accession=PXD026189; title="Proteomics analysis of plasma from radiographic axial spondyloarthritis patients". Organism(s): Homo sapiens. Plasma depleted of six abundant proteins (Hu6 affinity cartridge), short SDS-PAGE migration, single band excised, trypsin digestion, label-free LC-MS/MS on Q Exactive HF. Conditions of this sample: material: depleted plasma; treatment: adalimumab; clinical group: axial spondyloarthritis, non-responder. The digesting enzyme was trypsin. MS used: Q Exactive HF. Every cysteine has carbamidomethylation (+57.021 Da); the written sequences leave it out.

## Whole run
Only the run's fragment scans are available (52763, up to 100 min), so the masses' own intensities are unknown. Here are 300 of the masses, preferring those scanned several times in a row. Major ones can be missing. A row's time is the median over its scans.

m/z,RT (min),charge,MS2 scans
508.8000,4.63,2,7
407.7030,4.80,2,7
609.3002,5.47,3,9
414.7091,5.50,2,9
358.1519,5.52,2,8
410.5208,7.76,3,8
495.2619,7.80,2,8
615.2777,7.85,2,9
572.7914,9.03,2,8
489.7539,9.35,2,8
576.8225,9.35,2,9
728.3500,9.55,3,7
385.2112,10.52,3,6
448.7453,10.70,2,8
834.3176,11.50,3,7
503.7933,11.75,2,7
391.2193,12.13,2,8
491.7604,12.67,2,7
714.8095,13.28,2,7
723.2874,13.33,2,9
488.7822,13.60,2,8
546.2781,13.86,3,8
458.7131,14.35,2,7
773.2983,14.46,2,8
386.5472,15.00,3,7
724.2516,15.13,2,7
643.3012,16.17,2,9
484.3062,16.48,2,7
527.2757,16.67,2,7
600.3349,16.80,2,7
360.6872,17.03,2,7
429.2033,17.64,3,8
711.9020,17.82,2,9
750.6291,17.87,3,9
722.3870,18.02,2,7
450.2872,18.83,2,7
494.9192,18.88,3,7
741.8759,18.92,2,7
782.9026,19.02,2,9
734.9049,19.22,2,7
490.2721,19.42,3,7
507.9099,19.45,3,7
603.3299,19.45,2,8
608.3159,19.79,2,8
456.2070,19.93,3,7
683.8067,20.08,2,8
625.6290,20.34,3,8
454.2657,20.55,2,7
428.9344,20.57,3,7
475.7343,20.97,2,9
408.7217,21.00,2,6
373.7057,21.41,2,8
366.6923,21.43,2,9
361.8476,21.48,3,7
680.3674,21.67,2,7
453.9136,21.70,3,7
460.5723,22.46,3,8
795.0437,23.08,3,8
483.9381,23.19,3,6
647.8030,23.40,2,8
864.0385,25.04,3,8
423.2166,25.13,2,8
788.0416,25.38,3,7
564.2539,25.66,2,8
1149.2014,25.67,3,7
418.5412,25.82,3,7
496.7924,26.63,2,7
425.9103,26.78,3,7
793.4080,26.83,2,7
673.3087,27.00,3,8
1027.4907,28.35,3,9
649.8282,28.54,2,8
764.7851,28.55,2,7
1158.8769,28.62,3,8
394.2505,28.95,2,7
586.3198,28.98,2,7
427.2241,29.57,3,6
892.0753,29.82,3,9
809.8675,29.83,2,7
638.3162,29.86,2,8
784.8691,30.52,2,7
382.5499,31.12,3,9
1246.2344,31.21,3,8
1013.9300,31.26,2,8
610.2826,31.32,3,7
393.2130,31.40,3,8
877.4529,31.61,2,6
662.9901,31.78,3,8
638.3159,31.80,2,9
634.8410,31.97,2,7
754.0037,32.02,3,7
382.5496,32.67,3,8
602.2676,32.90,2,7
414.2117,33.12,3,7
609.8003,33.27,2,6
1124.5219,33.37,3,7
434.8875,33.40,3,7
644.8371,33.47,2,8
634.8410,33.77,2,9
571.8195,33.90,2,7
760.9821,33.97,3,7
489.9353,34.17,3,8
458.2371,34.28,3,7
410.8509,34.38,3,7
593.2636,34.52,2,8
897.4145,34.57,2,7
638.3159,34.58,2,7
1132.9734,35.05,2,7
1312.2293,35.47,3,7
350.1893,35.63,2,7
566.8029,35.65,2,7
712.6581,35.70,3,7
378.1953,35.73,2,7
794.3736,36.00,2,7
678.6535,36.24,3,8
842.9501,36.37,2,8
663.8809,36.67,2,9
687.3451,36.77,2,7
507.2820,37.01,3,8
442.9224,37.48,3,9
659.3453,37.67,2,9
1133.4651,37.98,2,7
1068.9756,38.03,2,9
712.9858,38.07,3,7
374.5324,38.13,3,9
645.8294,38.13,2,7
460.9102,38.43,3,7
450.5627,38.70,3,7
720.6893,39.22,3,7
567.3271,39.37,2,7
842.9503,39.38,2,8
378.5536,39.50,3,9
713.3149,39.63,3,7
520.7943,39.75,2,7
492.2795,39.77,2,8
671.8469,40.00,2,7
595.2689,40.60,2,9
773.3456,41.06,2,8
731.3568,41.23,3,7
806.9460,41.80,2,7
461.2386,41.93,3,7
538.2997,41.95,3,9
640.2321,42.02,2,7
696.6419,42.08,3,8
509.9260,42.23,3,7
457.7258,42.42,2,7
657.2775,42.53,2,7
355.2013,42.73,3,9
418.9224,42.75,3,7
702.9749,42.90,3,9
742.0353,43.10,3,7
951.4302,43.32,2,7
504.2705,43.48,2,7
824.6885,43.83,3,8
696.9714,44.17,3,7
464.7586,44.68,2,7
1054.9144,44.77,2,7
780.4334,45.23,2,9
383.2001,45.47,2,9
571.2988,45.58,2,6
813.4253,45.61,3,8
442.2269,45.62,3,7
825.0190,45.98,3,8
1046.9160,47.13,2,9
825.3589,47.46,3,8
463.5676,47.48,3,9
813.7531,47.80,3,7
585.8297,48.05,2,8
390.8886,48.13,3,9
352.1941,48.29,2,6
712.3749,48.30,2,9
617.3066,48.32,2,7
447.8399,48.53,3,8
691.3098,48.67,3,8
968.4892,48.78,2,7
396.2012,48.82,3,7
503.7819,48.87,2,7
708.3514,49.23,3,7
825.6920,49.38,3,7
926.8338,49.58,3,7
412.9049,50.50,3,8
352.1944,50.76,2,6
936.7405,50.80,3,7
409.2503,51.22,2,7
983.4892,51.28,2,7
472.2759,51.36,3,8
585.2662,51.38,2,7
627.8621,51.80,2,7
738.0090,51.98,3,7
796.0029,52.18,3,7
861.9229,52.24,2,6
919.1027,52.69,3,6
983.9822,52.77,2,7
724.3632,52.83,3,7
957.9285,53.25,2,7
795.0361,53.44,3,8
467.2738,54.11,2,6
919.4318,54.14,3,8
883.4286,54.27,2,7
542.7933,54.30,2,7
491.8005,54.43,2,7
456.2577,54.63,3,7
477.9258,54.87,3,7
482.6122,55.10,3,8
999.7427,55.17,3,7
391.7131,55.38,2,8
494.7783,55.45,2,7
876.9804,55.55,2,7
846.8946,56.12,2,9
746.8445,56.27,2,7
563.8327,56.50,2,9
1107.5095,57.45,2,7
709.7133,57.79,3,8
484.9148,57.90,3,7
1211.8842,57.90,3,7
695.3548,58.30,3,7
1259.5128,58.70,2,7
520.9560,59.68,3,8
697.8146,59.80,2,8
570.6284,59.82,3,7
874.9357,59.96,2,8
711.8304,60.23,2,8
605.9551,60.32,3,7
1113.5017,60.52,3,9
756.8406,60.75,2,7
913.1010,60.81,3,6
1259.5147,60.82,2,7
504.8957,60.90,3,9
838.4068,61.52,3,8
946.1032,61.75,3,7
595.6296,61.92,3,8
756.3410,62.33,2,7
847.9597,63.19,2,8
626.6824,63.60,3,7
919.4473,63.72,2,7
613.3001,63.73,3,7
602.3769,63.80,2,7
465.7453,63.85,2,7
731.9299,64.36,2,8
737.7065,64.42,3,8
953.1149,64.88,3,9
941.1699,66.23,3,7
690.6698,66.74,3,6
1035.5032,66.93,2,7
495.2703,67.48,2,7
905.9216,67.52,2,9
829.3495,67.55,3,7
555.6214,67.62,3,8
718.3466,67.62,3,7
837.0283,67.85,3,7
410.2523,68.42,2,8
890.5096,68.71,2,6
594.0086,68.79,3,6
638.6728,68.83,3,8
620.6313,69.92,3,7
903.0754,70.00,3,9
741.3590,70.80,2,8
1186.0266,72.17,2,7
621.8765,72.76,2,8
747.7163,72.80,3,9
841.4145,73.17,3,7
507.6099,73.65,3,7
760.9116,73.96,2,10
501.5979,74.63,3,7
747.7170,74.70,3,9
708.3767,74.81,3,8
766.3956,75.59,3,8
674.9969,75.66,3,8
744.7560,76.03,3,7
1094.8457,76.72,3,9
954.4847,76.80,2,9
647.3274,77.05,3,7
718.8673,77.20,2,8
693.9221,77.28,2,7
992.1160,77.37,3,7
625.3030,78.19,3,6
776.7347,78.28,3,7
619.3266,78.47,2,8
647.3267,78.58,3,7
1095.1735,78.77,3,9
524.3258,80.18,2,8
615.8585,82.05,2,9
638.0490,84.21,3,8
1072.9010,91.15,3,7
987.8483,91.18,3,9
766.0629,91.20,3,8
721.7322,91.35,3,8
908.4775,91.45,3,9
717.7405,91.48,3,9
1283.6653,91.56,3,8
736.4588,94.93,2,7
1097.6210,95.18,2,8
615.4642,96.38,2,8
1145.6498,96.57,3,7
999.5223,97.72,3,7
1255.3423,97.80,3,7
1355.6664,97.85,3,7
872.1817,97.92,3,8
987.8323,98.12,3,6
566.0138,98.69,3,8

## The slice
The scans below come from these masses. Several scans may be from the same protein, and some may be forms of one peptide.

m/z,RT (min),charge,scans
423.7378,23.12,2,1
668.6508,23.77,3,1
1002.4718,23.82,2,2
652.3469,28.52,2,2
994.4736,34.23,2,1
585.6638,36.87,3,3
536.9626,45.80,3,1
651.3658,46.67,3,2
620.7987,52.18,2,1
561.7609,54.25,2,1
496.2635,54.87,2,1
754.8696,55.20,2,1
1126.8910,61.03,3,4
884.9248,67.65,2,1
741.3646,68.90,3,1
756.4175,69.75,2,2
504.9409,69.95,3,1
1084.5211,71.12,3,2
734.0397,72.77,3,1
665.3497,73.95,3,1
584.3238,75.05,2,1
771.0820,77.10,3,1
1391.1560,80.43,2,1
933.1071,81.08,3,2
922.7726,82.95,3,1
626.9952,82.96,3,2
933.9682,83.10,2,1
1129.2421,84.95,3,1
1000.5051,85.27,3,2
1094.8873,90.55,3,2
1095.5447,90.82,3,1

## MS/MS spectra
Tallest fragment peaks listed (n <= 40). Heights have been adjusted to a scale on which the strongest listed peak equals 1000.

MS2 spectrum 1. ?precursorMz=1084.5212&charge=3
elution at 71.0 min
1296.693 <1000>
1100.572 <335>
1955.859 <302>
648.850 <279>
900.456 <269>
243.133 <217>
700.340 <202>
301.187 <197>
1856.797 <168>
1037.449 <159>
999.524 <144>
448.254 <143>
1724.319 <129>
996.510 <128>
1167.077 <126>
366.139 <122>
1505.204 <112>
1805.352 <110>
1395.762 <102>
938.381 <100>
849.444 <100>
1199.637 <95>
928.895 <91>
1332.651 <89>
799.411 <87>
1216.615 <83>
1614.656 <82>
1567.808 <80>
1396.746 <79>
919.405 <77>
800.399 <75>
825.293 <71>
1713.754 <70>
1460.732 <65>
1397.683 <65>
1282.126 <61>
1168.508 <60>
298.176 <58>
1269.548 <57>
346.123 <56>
ID: LESEETMVLEAHDAQ(deam)GDVPVTVTVHDFPGK (fairly high, 85%)
From: Complement C3 (C3, P01024)
Annotation: 301.187: y3; 448.254: y4; 700.340: y6; 799.411: y7; 900.456: y8; 999.524: y9; 1100.572: y10; 1199.637: y11; 1296.693: y12; 648.850: y12++; 1395.762: y13; 1567.808: y15; 1167.077: y22++; 1216.615: y23++; 1282.126: y24++; 1332.651: y25++; 1505.204: y28++; 243.133: b2; 919.405: b8; 1856.797: b17; 928.895: b17++; 1955.859: b18; 298.176: int(PVT); 346.123: int(ESE)

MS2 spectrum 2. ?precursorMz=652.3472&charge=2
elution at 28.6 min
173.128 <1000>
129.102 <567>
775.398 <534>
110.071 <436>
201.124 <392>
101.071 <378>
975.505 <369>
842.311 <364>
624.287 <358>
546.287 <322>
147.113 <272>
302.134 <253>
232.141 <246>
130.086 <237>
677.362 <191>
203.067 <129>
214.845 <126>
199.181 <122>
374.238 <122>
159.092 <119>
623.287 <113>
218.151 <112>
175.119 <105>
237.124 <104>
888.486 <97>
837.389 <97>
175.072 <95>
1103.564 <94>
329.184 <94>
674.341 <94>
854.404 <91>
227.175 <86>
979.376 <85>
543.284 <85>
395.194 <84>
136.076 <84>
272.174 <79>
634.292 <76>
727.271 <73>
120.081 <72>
ID: TVQSLTQGDGVAK (high, 99%)
From: Complement C3 (C3, P01024)
Annotation: 147.113: y1; 218.151: y2; 374.238: y4; 546.287: y6; 674.341: y7; 775.398: y8; 888.486: y9; 975.505: y10; 1103.564: y11; 201.124: b2; 329.184: b3; 129.102: y1-H2O; 130.086: y1-NH3; 543.284: y11-H2O++; 173.128: a2; 101.071: immonium Q

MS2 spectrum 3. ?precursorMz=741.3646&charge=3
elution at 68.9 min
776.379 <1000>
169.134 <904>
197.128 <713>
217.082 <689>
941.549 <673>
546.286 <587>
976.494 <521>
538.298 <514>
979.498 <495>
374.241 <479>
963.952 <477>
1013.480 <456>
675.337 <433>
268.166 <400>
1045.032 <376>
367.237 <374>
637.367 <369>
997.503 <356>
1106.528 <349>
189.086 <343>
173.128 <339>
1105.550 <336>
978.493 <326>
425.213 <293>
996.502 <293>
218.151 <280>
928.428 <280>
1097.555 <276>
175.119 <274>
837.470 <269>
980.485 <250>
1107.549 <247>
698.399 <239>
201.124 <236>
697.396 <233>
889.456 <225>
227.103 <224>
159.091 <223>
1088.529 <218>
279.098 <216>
ID: VPVAVQGEDTVQSLTQGDGVAK and an aluminium ion in place of three protons (+23.958 Da), position not fixed by the fragments (low, 40%)
From: Complement C3 (C3, P01024), if the peptide is right
Annotation: 218.151: y2; 374.241: y4; 928.428: y18++; 963.952: y19++; 1013.480: y20++; 197.128: b2; 367.237: b4; 996.502: b10; 201.124: y2-NH3; 978.493: b10-H2O; 169.134: a2; 268.166: int(PVA); 997.503: b10 isotope

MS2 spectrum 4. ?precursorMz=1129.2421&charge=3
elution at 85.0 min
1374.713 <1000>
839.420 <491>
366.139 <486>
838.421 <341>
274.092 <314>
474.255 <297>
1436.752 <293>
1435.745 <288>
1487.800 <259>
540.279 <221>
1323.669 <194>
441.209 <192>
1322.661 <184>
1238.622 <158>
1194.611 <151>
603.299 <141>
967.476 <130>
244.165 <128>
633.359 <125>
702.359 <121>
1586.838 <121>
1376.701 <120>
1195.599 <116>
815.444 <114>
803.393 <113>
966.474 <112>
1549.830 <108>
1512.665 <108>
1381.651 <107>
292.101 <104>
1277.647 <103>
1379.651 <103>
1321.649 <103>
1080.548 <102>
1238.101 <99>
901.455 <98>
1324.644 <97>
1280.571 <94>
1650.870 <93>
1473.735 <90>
ID: SPQQVFSTEFEVKEYVLPSFEVIVEPTEK (fairly high, 90%)
From: Complement C3 (C3, P01024)
Annotation: 474.255: y4; 603.299: y5; 702.359: y6; 815.444: y7; 1277.647: y11; 1374.713: y12; 1487.800: y13; 1586.838: y14; 441.209: b4; 540.279: b5; 1280.571: b11; 1379.651: b12

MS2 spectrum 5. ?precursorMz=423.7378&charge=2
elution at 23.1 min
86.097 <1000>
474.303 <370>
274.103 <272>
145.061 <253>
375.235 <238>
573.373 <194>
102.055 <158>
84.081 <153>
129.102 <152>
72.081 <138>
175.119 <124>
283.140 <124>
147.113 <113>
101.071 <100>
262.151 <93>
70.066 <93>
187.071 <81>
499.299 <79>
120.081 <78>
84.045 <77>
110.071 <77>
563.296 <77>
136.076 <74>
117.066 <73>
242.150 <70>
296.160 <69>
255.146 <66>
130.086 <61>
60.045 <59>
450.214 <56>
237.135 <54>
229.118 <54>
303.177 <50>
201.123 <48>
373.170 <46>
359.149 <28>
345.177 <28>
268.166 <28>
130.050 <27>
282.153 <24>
ID: SGEVVLSR (high, 99%)
From: Complement C3 (C3, P01024)
Annotation: 175.119: y1; 262.151: y2; 375.235: y3; 474.303: y4; 573.373: y5; 145.061: b2; 274.103: b3; 373.170: b4; 60.045: a1; 117.066: a2; 345.177: a4; 187.071: int(GE); 201.123: int(LS); 229.118: int(EV); 72.081: immonium V; 84.045: immonium E-H2O; 86.097: immonium L/I; 102.055: immonium E

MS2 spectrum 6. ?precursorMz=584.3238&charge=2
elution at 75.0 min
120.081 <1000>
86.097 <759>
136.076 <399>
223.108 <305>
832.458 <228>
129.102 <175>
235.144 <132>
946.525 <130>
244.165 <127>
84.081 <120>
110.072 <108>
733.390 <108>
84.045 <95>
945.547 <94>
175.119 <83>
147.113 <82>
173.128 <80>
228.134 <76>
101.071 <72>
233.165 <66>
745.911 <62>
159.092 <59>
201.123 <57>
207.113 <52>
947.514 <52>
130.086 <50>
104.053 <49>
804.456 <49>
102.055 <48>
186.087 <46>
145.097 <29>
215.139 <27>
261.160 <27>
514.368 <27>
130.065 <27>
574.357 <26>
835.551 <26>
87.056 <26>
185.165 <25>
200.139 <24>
ID: KVEGTAFVIFG (low, 50%)
From: Complement C3 (C3, P01024), if the peptide is right
Annotation: 223.108: y2; 733.390: b7; 832.458: b8; 945.547: b9; 804.456: a8; 233.165: int(IF-CO); 261.160: int(IF); 84.045: immonium E-H2O; 84.081: immonium K-NH3; 86.097: immonium L/I; 102.055: immonium E; 120.081: immonium F

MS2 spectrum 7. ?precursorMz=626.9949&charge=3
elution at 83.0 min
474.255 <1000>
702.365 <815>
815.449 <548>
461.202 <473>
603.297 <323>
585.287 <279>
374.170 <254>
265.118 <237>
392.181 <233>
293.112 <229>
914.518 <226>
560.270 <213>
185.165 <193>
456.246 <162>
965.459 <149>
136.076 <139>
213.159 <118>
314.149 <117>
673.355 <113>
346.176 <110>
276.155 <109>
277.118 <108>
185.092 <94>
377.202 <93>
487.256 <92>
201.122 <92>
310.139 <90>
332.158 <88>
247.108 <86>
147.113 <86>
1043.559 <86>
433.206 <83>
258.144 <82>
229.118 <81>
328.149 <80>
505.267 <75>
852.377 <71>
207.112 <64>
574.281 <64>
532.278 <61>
Relative to scan 4, this peptide measures about 1506.74 Da lighter. The peaks in common include that scan's y4, y5, y6 and y7.
ID: EYVLPSFEVIVEPTEK (high, 99%)
From: Complement C3 (C3, P01024)
Annotation: 147.113: y1; 276.155: y2; 377.202: y3; 474.255: y4; 603.297: y5; 702.365: y6; 815.449: y7; 914.518: y8; 1043.559: y9; 293.112: b2; 392.181: b3; 505.267: b4; 965.459: b8; 258.144: y2-H2O; 456.246: y4-H2O; 229.118: y4-NH3++; 585.287: y5-H2O; 374.170: b3-H2O; 487.256: b4-H2O; 265.118: a2; 185.092: int(PS); 185.165: int(VL-CO); 213.159: int(VL); 277.118: int(FE); 310.139: int(EPT-H2O); 314.149: int(PSF-H2O); 328.149: int(EPT); 332.158: int(PSF); 461.202: int(PSFE); 560.270: int(PSFEV); 673.355: int(PSFEVI); 136.076: immonium Y

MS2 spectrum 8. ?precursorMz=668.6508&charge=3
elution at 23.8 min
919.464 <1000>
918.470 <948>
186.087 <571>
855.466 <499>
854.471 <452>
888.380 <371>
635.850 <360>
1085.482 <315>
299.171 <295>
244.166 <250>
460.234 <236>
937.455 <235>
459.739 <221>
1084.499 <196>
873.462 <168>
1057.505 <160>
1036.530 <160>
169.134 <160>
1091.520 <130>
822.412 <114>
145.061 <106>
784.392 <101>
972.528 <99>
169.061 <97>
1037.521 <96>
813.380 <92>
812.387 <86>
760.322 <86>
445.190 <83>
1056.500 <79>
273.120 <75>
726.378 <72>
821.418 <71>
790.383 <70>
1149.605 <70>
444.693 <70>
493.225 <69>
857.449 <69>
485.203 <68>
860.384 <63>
ID: SGQSEDRQPVPGQ(deam)QM(ox)TLK as its M+1 isotope (low, 50%)
From: Complement C3 (C3, P01024), if the peptide is right
Annotation: 822.412: y7; 919.464: y8; 460.234: y8++; 145.061: b2; 273.120: b3; 760.322: b7; 888.380: b8; 444.693: b8++; 493.225: b9++; 1084.499: b10; 860.384: a8; 445.190: b8++ isotope

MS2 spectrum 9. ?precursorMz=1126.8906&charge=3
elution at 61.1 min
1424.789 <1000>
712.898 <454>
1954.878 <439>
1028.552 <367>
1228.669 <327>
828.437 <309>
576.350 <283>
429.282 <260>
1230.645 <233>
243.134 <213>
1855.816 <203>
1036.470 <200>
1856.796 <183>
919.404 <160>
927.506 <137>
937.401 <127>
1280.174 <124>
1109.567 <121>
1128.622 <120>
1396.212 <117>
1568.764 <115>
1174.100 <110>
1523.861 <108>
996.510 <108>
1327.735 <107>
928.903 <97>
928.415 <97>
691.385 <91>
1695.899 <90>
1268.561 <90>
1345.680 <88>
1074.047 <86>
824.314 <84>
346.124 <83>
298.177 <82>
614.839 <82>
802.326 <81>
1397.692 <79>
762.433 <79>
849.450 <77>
Compared with scan 1, this peptide measures about 127.11 Da heavier. The peaks in common include scan 1's b2 and b8. Moved by the same mass, divided by the ion's charge: scan 1's y22++ to 1230.645 (y23++ here), y23++ to 1280.174 (y24++ here), y24++ to 1345.680 (y25++ here), y25++ to 1396.212 (y26++ here), y28++ to 1568.764 (y29++ here).
ID: LESEETMVLEAHDAQGDVPVTVTVHDFPGKK (high, 99%)
From: Complement C3 (C3, P01024)
Annotation: 429.282: y4; 576.350: y5; 691.385: y6; 828.437: y7; 927.506: y8; 1028.552: y9; 1228.669: y11; 614.839: y11++; 1327.735: y12; 1424.789: y13; 712.898: y13++; 1523.861: y14; 762.433: y14++; 1695.899: y16; 1074.047: y20++; 1109.567: y21++; 1174.100: y22++; 1230.645: y23++; 1280.174: y24++; 1345.680: y25++; 1396.212: y26++; 1568.764: y29++; 243.134: b2; 919.404: b8; 1855.816: b17; 928.415: b17++; 1954.878: b18; 996.510: y19-H2O++; 802.326: b7-H2O; 298.177: int(PVT); 346.124: int(ESE)

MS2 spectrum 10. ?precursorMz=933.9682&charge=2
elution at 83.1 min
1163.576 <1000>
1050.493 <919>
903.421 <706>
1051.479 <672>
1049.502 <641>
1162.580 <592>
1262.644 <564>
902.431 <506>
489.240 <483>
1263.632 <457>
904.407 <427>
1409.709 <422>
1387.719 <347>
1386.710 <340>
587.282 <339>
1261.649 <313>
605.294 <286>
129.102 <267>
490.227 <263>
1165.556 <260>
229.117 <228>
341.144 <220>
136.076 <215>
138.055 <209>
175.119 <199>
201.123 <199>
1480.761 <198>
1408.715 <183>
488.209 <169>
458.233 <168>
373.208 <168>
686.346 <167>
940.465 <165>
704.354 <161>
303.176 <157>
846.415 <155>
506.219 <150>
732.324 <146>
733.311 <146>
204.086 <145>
ID: VEGTAFVIFGIQ(deam)DGEQR (medium, 75%) or VEGTAFVIFGIQDGEQ(deam)R (very low, 10%)
From: Complement C3 (C3, P01024)
Annotation, assuming the first: 175.119: y1; 303.176: y2; 489.240: y4; 733.311: y6; 903.421: y8; 1050.493: y9; 1163.576: y10; 1262.644: y11; 1409.709: y12; 1480.761: y13; 229.117: b2; 458.233: b5; 605.294: b6; 704.354: b7; 587.282: b6-H2O; 686.346: b7-H2O; 201.123: a2

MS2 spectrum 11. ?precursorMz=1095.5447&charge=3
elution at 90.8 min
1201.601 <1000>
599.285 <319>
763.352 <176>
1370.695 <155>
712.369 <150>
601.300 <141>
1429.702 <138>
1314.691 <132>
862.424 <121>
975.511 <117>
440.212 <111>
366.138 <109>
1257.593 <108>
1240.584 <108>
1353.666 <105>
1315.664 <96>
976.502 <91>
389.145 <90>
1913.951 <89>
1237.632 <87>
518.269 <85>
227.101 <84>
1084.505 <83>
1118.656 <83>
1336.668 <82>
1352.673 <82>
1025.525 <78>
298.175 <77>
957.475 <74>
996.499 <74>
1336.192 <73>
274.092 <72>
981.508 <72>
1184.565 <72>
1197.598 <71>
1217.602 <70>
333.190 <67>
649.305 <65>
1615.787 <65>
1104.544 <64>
ID: QDSLSSQN(deam)QLGVLPLSWDIPELVNMGQWK as its M+1 isotope (very low, 35%) or QDSLSSQ(deam)NQLGVLPLSWDIPELVNMGQWK as its M+1 isotope (very low, 5%)
From: Complement C3 (C3, P01024), if the peptide is right
Annotation, assuming the first: 333.190: y2; 518.269: y4; 649.305: y5; 763.352: y6; 862.424: y7; 975.511: y8; 1104.544: y9; 1201.601: y10; 601.300: y10++; 1314.691: y11; 1429.702: y12; 1615.787: y13; 1184.565: y10-NH3; 1084.505: b10-H2O; 1240.584: b12-H2O; 1353.666: b13-H2O; 227.101: int(PE); 298.175: int(PLS); 389.145: int(SWD)

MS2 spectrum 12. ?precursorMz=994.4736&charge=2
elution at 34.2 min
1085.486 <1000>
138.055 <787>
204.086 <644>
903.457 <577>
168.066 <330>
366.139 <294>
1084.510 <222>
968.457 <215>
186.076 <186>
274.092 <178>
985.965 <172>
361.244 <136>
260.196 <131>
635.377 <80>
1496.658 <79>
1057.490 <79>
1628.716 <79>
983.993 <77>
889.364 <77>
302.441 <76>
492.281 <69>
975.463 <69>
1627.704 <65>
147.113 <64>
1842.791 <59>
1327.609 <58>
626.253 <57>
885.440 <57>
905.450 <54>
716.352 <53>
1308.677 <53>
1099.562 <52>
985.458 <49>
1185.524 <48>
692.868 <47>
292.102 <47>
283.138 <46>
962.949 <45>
ID: SGQSEDRQ(deam)PVPGQQ(deam)MTLK (very low, 35%) or SGQSEDRQ(deam)PVPGQ(deam)QMTLK (very low, 30%) or SGQ(deam)SEDRQPVPGQQ(deam)MTLK (very low, 10%) or SGQ(deam)SEDRQPVPGQ(deam)QMTLK (very low, 10%)
From: Complement C3 (C3, P01024)
Annotation, assuming the first: 147.113: y1; 260.196: y2; 361.244: y3; 492.281: y4; 903.457: y8; 692.868: y12++; 889.364: b8; 1085.486: b10; 1496.658: b14; 1627.704: b15; 885.440: y8-H2O; 1057.490: a10; 985.458: prec-H2O++; 985.965: prec-NH3++; 283.138: int(PGQ); 1628.716: b15 isotope

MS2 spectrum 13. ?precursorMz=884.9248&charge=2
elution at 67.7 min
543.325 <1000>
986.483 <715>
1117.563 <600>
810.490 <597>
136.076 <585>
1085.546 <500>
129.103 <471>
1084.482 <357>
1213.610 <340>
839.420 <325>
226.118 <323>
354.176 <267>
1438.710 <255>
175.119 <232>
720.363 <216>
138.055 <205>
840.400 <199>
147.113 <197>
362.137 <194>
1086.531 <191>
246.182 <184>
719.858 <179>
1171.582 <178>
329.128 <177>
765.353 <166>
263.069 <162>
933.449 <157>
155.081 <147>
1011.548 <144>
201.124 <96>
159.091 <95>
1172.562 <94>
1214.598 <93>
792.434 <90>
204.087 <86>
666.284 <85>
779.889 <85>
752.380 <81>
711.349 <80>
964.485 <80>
ID: ENSPQQVFSTEFEVK (high, 99%)
From: Complement C3 (C3, P01024)
Annotation: 147.113: y1; 246.182: y2; 752.380: y6; 839.420: y7; 986.483: y8; 1085.546: y9; 1213.610: y10; 1438.710: y12; 719.858: y12++; 129.103: y1-H2O; 711.349: y12-NH3++; 666.284: b6-H2O; 765.353: b7-H2O; 354.176: int(PQQ); 720.363: y12++ isotope

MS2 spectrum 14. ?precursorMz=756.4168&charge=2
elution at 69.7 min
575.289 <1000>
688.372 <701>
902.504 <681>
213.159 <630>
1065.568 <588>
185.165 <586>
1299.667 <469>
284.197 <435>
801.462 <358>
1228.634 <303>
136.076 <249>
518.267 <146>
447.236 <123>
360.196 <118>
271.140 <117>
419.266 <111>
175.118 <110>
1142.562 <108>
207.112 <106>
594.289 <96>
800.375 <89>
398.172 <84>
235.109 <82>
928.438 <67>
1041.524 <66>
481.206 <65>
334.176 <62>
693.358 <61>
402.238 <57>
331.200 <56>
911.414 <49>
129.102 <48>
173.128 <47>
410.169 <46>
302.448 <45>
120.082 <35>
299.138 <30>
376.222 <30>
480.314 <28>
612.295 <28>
ID: LVAYYTLIGASGQR (high, 99%)
From: Complement C3 (C3, P01024)
Annotation: 175.118: y1; 360.196: y3; 518.267: y5; 575.289: y6; 688.372: y7; 801.462: y8; 902.504: y9; 1065.568: y10; 1228.634: y11; 1299.667: y12; 213.159: b2; 284.197: b3; 693.358: b6-H2O; 185.165: a2; 207.112: int(AY-CO); 235.109: int(AY); 334.176: int(VAY); 398.172: int(AYY); 136.076: immonium Y

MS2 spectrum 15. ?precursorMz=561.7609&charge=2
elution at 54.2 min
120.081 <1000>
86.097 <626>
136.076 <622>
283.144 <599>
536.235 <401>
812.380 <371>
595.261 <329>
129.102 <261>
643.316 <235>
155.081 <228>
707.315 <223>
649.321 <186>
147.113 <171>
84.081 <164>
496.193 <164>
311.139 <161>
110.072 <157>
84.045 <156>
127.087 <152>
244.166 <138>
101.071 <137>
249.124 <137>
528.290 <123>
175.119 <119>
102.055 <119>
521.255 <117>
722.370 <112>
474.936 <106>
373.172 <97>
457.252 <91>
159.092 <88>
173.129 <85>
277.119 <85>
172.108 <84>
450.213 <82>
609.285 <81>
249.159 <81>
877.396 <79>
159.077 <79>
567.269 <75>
ID: FYYIYN(-nh3)EK (medium, 70%)
From: Complement C3 (C3, P01024), if the peptide is right
Annotation: 147.113: y1; 373.172: y3; 536.235: y4; 649.321: y5; 812.380: y6; 311.139: b2; 129.102: y1-H2O; 283.144: a2; 84.045: immonium E-H2O; 84.081: immonium K-NH3; 86.097: immonium L/I; 102.055: immonium E; 120.081: immonium F; 136.076: immonium Y

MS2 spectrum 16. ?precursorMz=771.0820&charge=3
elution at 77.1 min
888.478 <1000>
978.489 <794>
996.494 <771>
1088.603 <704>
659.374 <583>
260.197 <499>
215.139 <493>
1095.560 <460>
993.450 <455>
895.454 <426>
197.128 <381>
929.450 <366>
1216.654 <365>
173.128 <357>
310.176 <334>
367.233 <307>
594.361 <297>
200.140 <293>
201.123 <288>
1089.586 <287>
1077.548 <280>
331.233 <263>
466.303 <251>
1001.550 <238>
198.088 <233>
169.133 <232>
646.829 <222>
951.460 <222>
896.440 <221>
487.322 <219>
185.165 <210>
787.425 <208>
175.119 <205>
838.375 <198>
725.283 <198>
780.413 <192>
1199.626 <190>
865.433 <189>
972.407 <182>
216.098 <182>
ID: VPVAVQGEDTVQSLTQGDGVAKL (fairly high, 90%)
From: Complement C3 (C3, P01024)
Annotation: 260.197: y2; 331.233: y3; 487.322: y5; 659.374: y7; 787.425: y8; 888.478: y9; 1001.550: y10; 1088.603: y11; 1216.654: y12; 197.128: b2; 367.233: b4; 466.303: b5; 594.361: b6; 780.413: b8; 895.454: b9; 996.494: b10; 1095.560: b11; 1199.626: y12-NH3; 978.489: b10-H2O; 1077.548: b11-H2O; 169.133: a2; 173.128: int(TV-CO); 198.088: int(QS-H2O); 200.140: int(AK); 201.123: int(TV); 215.139: int(LT); 216.098: int(QS)

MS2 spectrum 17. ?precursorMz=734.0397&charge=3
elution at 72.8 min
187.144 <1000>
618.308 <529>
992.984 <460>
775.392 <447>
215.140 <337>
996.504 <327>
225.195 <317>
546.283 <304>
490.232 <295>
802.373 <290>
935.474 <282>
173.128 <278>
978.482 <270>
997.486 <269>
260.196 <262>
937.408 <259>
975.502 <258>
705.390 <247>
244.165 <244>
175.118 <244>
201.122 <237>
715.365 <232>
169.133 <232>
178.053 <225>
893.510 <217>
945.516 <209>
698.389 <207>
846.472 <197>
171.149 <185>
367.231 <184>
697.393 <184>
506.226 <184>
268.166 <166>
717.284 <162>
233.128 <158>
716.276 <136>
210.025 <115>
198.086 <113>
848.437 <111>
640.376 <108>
ID: VPVAVQGEDTVQ(deam)SLTQGDGVAK as its M+1 isotope (low, 45%) or VPVAVQ(deam)GEDTVQSLTQGDGVAK as its M+1 isotope (very low, 10%) or VPVAVQ(deam)GEDTVQ(deam)SLTQGDGVAK (very low, 5%)
From: Complement C3 (C3, P01024), if the peptide is right
Annotation, assuming the first: 546.283: y6; 775.392: y8; 975.502: y10; 367.231: b4; 996.504: b10; 201.122: y2-NH3; 992.984: y20-H2O++; 978.482: b10-H2O; 169.133: a2

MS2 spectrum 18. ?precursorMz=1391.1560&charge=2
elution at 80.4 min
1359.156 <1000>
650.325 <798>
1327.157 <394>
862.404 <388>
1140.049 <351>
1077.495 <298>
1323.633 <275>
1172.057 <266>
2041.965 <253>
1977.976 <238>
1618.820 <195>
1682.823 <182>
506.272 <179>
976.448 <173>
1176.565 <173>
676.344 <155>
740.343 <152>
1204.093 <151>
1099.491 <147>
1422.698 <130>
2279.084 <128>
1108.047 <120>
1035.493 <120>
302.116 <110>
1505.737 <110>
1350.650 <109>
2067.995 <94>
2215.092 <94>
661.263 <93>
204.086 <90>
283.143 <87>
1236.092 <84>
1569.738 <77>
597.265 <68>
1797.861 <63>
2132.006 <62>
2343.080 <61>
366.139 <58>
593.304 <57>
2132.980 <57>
ID: YFKPGM(ox)PFDLM(ox)VFVTNPDGSPAYR (high, 98%)
From: Complement C3 (C3, P01024)
Annotation: 506.272: y4; 650.325: y6; 862.404: y8; 976.448: y9; 1077.495: y10; 1176.565: y11; 1323.633: y12; 1422.698: y13; 1569.738: y14; 1682.823: y15; 1797.861: y16; 2041.965: y18; 2343.080: y21; 1236.092: y22++; 593.304: b5; 740.343: b6; 1099.491: b9; 1505.737: y14-CH4SO; 1618.820: y15-CH4SO; 1977.976: y18-CH4SO; 2279.084: y21-CH4SO; 1204.093: y22-CH4SO++; 676.344: b6-CH4SO; 1035.493: b9-CH4SO; 2067.995: b18-CH4SO; 283.143: a2; 1359.156: prec-CH4SO++; 302.116: int(PGM(ox)); 661.263: int(PGM(ox)PFD)

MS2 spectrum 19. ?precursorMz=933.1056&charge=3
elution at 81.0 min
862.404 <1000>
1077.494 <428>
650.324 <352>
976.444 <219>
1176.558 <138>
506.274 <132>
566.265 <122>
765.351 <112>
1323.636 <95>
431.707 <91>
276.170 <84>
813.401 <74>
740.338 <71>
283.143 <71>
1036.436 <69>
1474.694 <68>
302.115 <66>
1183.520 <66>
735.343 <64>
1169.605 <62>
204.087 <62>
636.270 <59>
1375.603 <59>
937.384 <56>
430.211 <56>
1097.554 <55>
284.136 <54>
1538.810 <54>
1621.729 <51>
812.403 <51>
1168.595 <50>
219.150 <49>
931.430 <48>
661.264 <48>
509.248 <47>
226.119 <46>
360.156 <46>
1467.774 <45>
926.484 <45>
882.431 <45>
ID: YFKPGM(ox)PFDLM(diox)VFVTNPDGSPAYR (very low, 25%) or YFKP(ox)GMPFDLM(diox)VFVTNPDGSPAYR (very low, 10%)
From: Complement C3 (C3, P01024), if the peptide is right
Annotation, assuming the first: 506.274: y4; 650.324: y6; 765.351: y7; 862.404: y8; 431.707: y8++; 976.444: y9; 1077.494: y10; 1176.558: y11; 1323.636: y12; 740.338: b6; 1375.603: b11; 1474.694: b12; 1621.729: b13; 283.143: a2; 276.170: int(FK); 302.115: int(PGM(ox)); 360.156: int(PFD); 430.211: int(KPGM(ox)); 636.270: int(PFDLM(diox)); 661.264: int(PGM(ox)PFD)

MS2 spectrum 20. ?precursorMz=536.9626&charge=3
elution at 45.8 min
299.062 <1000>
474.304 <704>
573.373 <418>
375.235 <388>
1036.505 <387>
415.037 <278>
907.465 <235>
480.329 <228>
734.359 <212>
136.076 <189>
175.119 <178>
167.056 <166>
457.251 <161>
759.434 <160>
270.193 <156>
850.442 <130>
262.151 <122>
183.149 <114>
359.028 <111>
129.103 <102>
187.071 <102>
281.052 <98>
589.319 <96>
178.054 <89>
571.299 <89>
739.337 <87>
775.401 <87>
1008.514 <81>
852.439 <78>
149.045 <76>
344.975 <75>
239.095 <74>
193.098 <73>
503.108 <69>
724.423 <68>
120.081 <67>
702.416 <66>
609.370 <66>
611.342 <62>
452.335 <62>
Against scan 5, the neutral mass is about 762.40 Da heavier. Shared peaks include scan 5's y1, y2, y3, y4 and y5. Shifted by that mass: that scan's b2 to 907.465 (b9 here), b3 to 1036.505 (b10 here).
ID: RIPIED(-h2o)GSGEVVLSR (low, 60%) or RIPIEDGS(-h2o)GEVVLSR (very low, 25%)
From: Complement C3 (C3, P01024)
Annotation, assuming the first: 175.119: y1; 262.151: y2; 375.235: y3; 474.304: y4; 573.373: y5; 702.416: y6; 759.434: y7; 270.193: b2; 480.329: b4; 609.370: b5; 850.442: b8; 907.465: b9; 1036.505: b10; 452.335: a4; 1008.514: a10; 187.071: int(GE)

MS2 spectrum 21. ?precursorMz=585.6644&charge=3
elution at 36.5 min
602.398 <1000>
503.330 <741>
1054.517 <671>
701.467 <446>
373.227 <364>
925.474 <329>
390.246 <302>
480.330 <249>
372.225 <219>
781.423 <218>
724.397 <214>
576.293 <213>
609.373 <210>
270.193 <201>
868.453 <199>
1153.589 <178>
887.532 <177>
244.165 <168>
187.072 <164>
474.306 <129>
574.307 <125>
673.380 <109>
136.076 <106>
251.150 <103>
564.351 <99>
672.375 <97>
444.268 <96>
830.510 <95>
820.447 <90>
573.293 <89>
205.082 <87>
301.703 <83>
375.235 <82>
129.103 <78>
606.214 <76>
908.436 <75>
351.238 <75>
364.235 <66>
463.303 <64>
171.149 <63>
ID: RIPIEDGSGEVVLSRK (high, 99%)
From: Complement C3 (C3, P01024)
Annotation: 390.246: y3; 503.330: y4; 602.398: y5; 301.703: y5++; 701.467: y6; 351.238: y6++; 830.510: y7; 887.532: y8; 444.268: y8++; 270.193: b2; 480.330: b4; 609.373: b5; 724.397: b6; 781.423: b7; 868.453: b8; 925.474: b9; 1054.517: b10; 1153.589: b11; 129.103: y1-H2O; 463.303: b4-NH3; 187.072: int(GE)

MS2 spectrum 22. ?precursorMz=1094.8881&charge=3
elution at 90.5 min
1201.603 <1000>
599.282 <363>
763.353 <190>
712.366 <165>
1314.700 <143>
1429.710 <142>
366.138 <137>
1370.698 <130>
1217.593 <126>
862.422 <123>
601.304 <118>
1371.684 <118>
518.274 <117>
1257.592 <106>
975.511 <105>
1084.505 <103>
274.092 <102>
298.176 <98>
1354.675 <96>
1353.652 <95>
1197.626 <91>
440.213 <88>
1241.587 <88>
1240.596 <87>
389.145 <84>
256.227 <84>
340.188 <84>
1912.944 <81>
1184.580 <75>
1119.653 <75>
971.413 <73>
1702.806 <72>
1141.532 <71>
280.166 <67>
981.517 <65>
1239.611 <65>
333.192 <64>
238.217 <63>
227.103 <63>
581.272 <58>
ID: QDSLSSQNQLGVLPLSWDIPELVNMGQWK (fairly high, 90%)
From: Complement C3 (C3, P01024)
Annotation: 333.192: y2; 518.274: y4; 763.353: y6; 862.422: y7; 975.511: y8; 1201.603: y10; 601.304: y10++; 1314.700: y11; 1429.710: y12; 1702.806: y14; 1912.944: y16; 1257.592: b12; 1370.698: b13; 1184.580: y10-NH3; 971.413: b9-NH3; 1084.505: b10-NH3; 1141.532: b11-NH3; 1239.611: b12-H2O; 1240.596: b12-NH3; 1353.652: b13-NH3; 227.103: int(PE); 280.166: int(PLS-H2O); 298.176: int(PLS); 340.188: int(IPE); 389.145: int(SWD); 599.282: int(PLSWD); 712.366: int(PLSWDI)

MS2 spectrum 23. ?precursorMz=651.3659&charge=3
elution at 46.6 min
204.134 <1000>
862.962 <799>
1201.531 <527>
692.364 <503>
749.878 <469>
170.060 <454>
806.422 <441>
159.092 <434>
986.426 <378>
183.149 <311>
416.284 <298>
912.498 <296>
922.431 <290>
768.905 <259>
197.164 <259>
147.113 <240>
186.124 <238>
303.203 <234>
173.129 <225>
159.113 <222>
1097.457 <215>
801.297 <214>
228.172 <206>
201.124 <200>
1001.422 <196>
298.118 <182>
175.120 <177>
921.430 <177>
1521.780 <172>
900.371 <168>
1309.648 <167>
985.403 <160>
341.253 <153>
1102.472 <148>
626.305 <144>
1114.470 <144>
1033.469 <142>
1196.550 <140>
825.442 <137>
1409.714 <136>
ID: KVLLDGVQ(deam)NPRAEDLVGK (medium, 80%) or KVLLDGVQN(deam)PRAEDLVGK (very low, 10%)
From: Complement C3 (C3, P01024)
Annotation, assuming the first: 147.113: y1; 204.134: y2; 303.203: y3; 416.284: y4; 692.364: y13++; 749.878: y14++; 806.422: y15++; 862.962: y16++; 912.498: y17++; 228.172: b2; 341.253: b3; 768.905: b14++; 825.442: b15++; 186.124: y2-H2O

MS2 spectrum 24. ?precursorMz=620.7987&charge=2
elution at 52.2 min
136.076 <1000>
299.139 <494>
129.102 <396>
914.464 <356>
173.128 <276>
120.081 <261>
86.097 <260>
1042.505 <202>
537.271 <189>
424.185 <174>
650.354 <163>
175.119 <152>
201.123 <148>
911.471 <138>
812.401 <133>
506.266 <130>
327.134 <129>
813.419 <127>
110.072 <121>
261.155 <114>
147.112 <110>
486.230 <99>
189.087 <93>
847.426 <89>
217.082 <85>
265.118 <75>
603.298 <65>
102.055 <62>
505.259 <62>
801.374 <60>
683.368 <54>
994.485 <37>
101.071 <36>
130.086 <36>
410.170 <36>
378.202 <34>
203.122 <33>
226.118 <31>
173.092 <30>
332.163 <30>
ID: YYTYLIM(diox)NK (fairly high, 90%)
From: Complement C3 (C3, P01024)
Annotation: 147.112: y1; 261.155: y2; 424.185: y3; 537.271: y4; 650.354: y5; 813.419: y6; 914.464: y7; 327.134: b2; 129.102: y1-H2O; 130.086: y1-NH3; 410.170: b3-H2O; 299.139: a2; 265.118: int(YT); 378.202: int(TYL); 86.097: immonium L/I; 136.076: immonium Y

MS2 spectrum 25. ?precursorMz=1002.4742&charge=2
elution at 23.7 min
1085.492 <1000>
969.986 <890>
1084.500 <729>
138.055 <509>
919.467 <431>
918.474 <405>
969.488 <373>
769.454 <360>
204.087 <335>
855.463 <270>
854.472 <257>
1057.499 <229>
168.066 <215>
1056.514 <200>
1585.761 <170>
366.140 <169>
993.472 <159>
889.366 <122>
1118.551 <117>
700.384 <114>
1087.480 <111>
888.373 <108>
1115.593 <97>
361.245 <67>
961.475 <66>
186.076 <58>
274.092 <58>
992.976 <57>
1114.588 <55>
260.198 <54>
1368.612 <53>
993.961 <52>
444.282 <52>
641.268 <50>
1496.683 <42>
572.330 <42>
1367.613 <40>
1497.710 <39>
ID: SGQ(deam)SEDRQPVPGQ(deam)QM(ox)TLK (low, 50%) or SGQSEDRQ(deam)PVPGQ(deam)QM(ox)TLK (very low, 20%) or SGQ(deam)SEDRQPVPGQQ(deam)M(ox)TLK (very low, 5%)
From: Complement C3 (C3, P01024), if the peptide is right
Annotation, assuming the first: 260.198: y2; 361.245: y3; 919.467: y8; 1115.593: y10; 700.384: y12++; 889.366: b8; 1085.492: b10; 1368.612: b13; 1496.683: b14; 444.282: y4-CH4SO; 855.463: y8-CH4SO; 1497.710: y13-NH3; 1057.499: a10; 993.472: prec-H2O++; 993.961: prec-NH3++

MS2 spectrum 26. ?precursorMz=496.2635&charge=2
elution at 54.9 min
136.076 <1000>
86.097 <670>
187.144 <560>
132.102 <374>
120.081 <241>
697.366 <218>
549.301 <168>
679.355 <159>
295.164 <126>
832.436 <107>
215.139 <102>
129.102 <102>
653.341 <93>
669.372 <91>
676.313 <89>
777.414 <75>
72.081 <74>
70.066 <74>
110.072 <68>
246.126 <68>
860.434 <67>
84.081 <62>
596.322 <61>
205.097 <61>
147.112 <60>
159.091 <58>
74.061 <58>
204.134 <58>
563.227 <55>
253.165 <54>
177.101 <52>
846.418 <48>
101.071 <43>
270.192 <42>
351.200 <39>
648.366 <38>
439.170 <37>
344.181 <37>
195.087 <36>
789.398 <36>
ID: IRYYTYL (fairly high, 95%)
From: Complement C3 (C3, P01024)
Annotation: 132.102: y1; 295.164: y2; 270.192: b2; 596.322: b4; 697.366: b5; 860.434: b6; 253.165: b2-NH3; 679.355: b5-H2O; 669.372: a5; 832.436: a6; 74.061: immonium T; 86.097: immonium L/I; 136.076: immonium Y

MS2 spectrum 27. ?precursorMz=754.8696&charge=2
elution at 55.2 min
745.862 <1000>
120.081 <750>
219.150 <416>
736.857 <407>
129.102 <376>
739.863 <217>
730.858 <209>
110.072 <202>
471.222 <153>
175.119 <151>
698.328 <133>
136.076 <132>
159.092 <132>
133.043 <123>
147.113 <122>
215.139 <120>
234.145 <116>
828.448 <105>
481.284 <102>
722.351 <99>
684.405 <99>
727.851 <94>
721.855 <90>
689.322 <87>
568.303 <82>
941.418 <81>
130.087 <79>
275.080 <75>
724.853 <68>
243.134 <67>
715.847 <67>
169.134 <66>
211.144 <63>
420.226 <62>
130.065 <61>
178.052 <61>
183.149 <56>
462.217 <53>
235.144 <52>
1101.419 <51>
ID: not identified

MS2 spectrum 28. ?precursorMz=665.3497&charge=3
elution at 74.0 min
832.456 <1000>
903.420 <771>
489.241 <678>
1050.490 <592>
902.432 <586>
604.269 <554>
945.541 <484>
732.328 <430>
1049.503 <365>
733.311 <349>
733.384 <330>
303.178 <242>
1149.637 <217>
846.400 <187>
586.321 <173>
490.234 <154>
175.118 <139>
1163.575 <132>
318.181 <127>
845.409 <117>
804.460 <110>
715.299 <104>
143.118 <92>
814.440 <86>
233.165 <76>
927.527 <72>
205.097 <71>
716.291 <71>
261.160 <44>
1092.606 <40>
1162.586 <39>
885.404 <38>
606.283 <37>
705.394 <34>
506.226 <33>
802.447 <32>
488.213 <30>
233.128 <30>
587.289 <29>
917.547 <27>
ID: KVEGTAFVIFGIQDGEQR (high, 99%)
From: Complement C3 (C3, P01024)
Annotation: 175.118: y1; 303.178: y2; 489.241: y4; 604.269: y5; 732.328: y6; 845.409: y7; 902.432: y8; 1049.503: y9; 1162.586: y10; 586.321: b6; 733.384: b7; 832.456: b8; 945.541: b9; 1092.606: b10; 1149.637: b11; 715.299: y6-NH3; 885.404: y8-NH3; 814.440: b8-H2O; 927.527: b9-H2O; 705.394: a7; 804.460: a8; 917.547: a9; 205.097: int(FG); 233.165: int(IF-CO); 261.160: int(IF); 318.181: int(AFV)

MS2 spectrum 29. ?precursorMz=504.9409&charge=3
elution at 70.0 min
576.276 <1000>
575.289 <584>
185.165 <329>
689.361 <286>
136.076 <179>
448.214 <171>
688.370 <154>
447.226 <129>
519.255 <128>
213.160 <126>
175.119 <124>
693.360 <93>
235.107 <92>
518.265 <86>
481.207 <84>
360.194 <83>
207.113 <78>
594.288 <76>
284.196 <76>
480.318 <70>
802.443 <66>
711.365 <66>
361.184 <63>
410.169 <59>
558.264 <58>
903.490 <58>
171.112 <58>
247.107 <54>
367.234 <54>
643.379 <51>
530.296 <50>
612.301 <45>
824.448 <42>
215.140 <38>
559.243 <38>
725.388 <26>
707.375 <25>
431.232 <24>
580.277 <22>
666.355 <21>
Compared with scan 14, this peptide measures about 0.98 Da heavier. Recurring here: scan 14's b2, b3 and y1. Moved by the same mass: that scan's y3 to 361.184, y5 to 519.255, y6 to 576.276, y7 to 689.361, y8 to 802.443.
ID: LVAYYTLIGASGQ(deam)R (fairly high, 95%)
From: Complement C3 (C3, P01024)
Annotation: 175.119: y1; 361.184: y3; 448.214: y4; 519.255: y5; 576.276: y6; 689.361: y7; 802.443: y8; 903.490: y9; 213.160: b2; 284.196: b3; 711.365: b6; 824.448: b7; 558.264: y6-H2O; 559.243: y6-NH3; 693.360: b6-H2O; 185.165: a2; 171.112: int(VA); 207.113: int(AY-CO); 215.140: int(TL); 235.107: int(AY); 136.076: immonium Y

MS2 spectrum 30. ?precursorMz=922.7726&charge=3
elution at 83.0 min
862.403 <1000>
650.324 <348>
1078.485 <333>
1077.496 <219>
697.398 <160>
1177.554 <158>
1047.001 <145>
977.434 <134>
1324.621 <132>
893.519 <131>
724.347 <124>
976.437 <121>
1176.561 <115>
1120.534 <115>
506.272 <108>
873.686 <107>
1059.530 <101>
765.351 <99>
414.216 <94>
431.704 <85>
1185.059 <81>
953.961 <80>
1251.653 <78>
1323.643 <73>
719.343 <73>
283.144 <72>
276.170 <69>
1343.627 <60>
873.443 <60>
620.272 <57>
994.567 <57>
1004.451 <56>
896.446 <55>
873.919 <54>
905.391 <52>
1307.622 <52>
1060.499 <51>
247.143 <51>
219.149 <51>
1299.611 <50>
Compared with scan 18, this peptide measures about 15.00 Da lighter. Shared peaks include scan 18's y4, y6 and y8.
ID: YFKPGMPFDLM(ox)VFVTN(deam)PDGSPAYR (medium, 75%) or YFKPGMPFDLM(ox)VFVTNPDGSPAYR as its M+1 isotope (very low, 5%)
From: Complement C3 (C3, P01024)
Annotation, assuming the first: 506.272: y4; 650.324: y6; 765.351: y7; 862.403: y8; 431.704: y8++; 977.434: y9; 1078.485: y10; 1177.554: y11; 1324.621: y12; 724.347: b6; 1343.627: b11; 283.144: a2; 219.149: int(VF-CO); 247.143: int(VF); 276.170: int(FK); 414.216: int(KPGM); 620.272: int(PFDLM(ox)); 719.343: int(PFDLM(ox)V)

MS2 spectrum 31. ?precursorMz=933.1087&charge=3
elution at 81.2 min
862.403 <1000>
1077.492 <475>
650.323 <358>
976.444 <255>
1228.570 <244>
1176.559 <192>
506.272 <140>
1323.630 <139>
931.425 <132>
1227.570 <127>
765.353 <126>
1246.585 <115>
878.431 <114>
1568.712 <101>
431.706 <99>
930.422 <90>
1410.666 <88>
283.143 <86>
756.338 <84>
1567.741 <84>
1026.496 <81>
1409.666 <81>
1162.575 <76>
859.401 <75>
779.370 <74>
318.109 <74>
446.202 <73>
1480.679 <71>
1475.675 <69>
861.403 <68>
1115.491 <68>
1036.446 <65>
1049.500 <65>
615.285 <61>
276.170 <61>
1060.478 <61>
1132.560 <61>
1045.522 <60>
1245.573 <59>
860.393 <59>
ID: YFKPGM(diox)PFDLM(ox)VFVTNPDGSPAYR (very low, 35%)
From: Complement C3 (C3, P01024), if the peptide is right
Annotation: 506.272: y4; 650.323: y6; 765.353: y7; 862.403: y8; 431.706: y8++; 976.444: y9; 1077.492: y10; 1176.559: y11; 1323.630: y12; 756.338: b6; 1115.491: b9; 1228.570: b10; 1060.478: y10-NH3; 1410.666: b12-CH4SO; 283.143: a2; 276.170: int(FK); 318.109: int(PGM(diox))

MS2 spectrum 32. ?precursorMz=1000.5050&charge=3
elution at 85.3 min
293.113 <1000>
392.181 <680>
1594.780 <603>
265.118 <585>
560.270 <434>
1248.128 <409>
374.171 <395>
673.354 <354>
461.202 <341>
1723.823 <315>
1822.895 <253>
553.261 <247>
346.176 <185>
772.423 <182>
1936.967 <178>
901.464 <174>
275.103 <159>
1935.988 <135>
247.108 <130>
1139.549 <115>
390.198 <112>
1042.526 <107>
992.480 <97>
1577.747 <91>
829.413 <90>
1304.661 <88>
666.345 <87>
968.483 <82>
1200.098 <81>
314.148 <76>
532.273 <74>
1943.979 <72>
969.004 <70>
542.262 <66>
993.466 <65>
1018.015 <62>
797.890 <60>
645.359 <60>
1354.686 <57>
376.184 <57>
Against scan 7, this peptide measures about 1120.53 Da heavier. Shared peaks include that scan's b2 and b3. Moved by the same mass: that scan's y4 to 1594.780 (y12 here), y5 to 1723.823 (y13 here), y6 to 1822.895 (y14 here), y7 to 1935.988 (y15 here).
ID: EYVLPSFEVIVEPTEKFYYIYNEK (high, 99%)
From: Complement C3 (C3, P01024)
Annotation: 390.198: y3; 553.261: y4; 666.345: y5; 829.413: y6; 992.480: y7; 1139.549: y8; 1594.780: y12; 797.890: y12++; 1723.823: y13; 1822.895: y14; 1935.988: y15; 968.483: y15++; 1018.015: y16++; 1248.128: y20++; 1304.661: y21++; 293.113: b2; 392.181: b3; 1577.747: y12-NH3; 275.103: b2-H2O; 374.171: b3-H2O; 265.118: a2; 376.184: int(FEV); 461.202: int(PSFE); 560.270: int(PSFEV); 673.354: int(PSFEVI)

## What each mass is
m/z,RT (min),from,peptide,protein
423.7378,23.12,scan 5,SGEVVLSR,C3
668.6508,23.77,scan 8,SGQSEDRQPVPGQ(deam)QM(ox)TLK as its M+1 isotope (uncertain),"C3, if the peptide is right"
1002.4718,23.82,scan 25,SGQ(deam)SEDRQPVPGQ(deam)QM(ox)TLK (only a guess),"C3, if the peptide is right"
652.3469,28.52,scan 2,TVQSLTQGDGVAK,C3
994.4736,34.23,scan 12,SGQSEDRQ(deam)PVPGQQ(deam)MTLK (site uncertain),C3
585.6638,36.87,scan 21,RIPIEDGSGEVVLSRK,C3
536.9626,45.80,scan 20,RIPIED(-h2o)GSGEVVLSR (site uncertain),C3
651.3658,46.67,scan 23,KVLLDGVQ(deam)NPRAEDLVGK (site uncertain),C3
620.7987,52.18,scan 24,YYTYLIM(diox)NK,C3
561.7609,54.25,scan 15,FYYIYN(-nh3)EK (uncertain),"C3, if the peptide is right"
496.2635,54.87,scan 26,IRYYTYL,C3
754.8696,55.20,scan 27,unknown,-
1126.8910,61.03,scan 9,LESEETMVLEAHDAQGDVPVTVTVHDFPGKK,C3
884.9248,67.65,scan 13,ENSPQQVFSTEFEVK,C3
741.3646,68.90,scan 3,"VPVAVQGEDTVQSLTQGDGVAK plus an aluminium ion in place of three protons (+23.958 Da), site not determined (only a guess)","C3, if the peptide is right"
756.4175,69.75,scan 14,LVAYYTLIGASGQR,C3
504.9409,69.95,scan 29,LVAYYTLIGASGQ(deam)R,C3
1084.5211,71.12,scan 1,LESEETMVLEAHDAQ(deam)GDVPVTVTVHDFPGK,C3
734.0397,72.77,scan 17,VPVAVQGEDTVQ(deam)SLTQGDGVAK as its M+1 isotope (only a guess),"C3, if the peptide is right"
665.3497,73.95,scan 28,KVEGTAFVIFGIQDGEQR,C3
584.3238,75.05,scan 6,KVEGTAFVIFG (uncertain),"C3, if the peptide is right"
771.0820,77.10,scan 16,VPVAVQGEDTVQSLTQGDGVAKL,C3
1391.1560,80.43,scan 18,YFKPGM(ox)PFDLM(ox)VFVTNPDGSPAYR,C3
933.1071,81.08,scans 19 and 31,YFKPGM(diox)PFDLM(ox)VFVTNPDGSPAYR (only a guess),"C3, if the peptide is right"
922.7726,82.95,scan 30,YFKPGMPFDLM(ox)VFVTN(deam)PDGSPAYR (uncertain),C3
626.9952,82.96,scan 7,EYVLPSFEVIVEPTEK,C3
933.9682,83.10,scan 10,VEGTAFVIFGIQ(deam)DGEQR (site uncertain),C3
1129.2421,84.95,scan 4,SPQQVFSTEFEVKEYVLPSFEVIVEPTEK,C3
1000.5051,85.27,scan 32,EYVLPSFEVIVEPTEKFYYIYNEK,C3
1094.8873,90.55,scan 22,QDSLSSQNQLGVLPLSWDIPELVNMGQWK,C3
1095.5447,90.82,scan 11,QDSLSSQN(deam)QLGVLPLSWDIPELVNMGQWK as its M+1 isotope (only a guess),"C3, if the peptide is right"

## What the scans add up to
- Scans 1, 2, 4, 5, 7, 9, 10, 12, 13, 14, 16, 18, 20, 21, 22, 23, 24, 26, 28, 29, 30 and 32: 20 peptides of Complement C3 (C3, P01024). These scans cover residues 36-66, 177-205, 211-249, 264-281, 290-322, 363-409, 487-497, 531-544 and 567-584 of its 1663 residues. Scans 3, 6, 8, 11, 15, 17, 19, 25 and 31 may belong here too.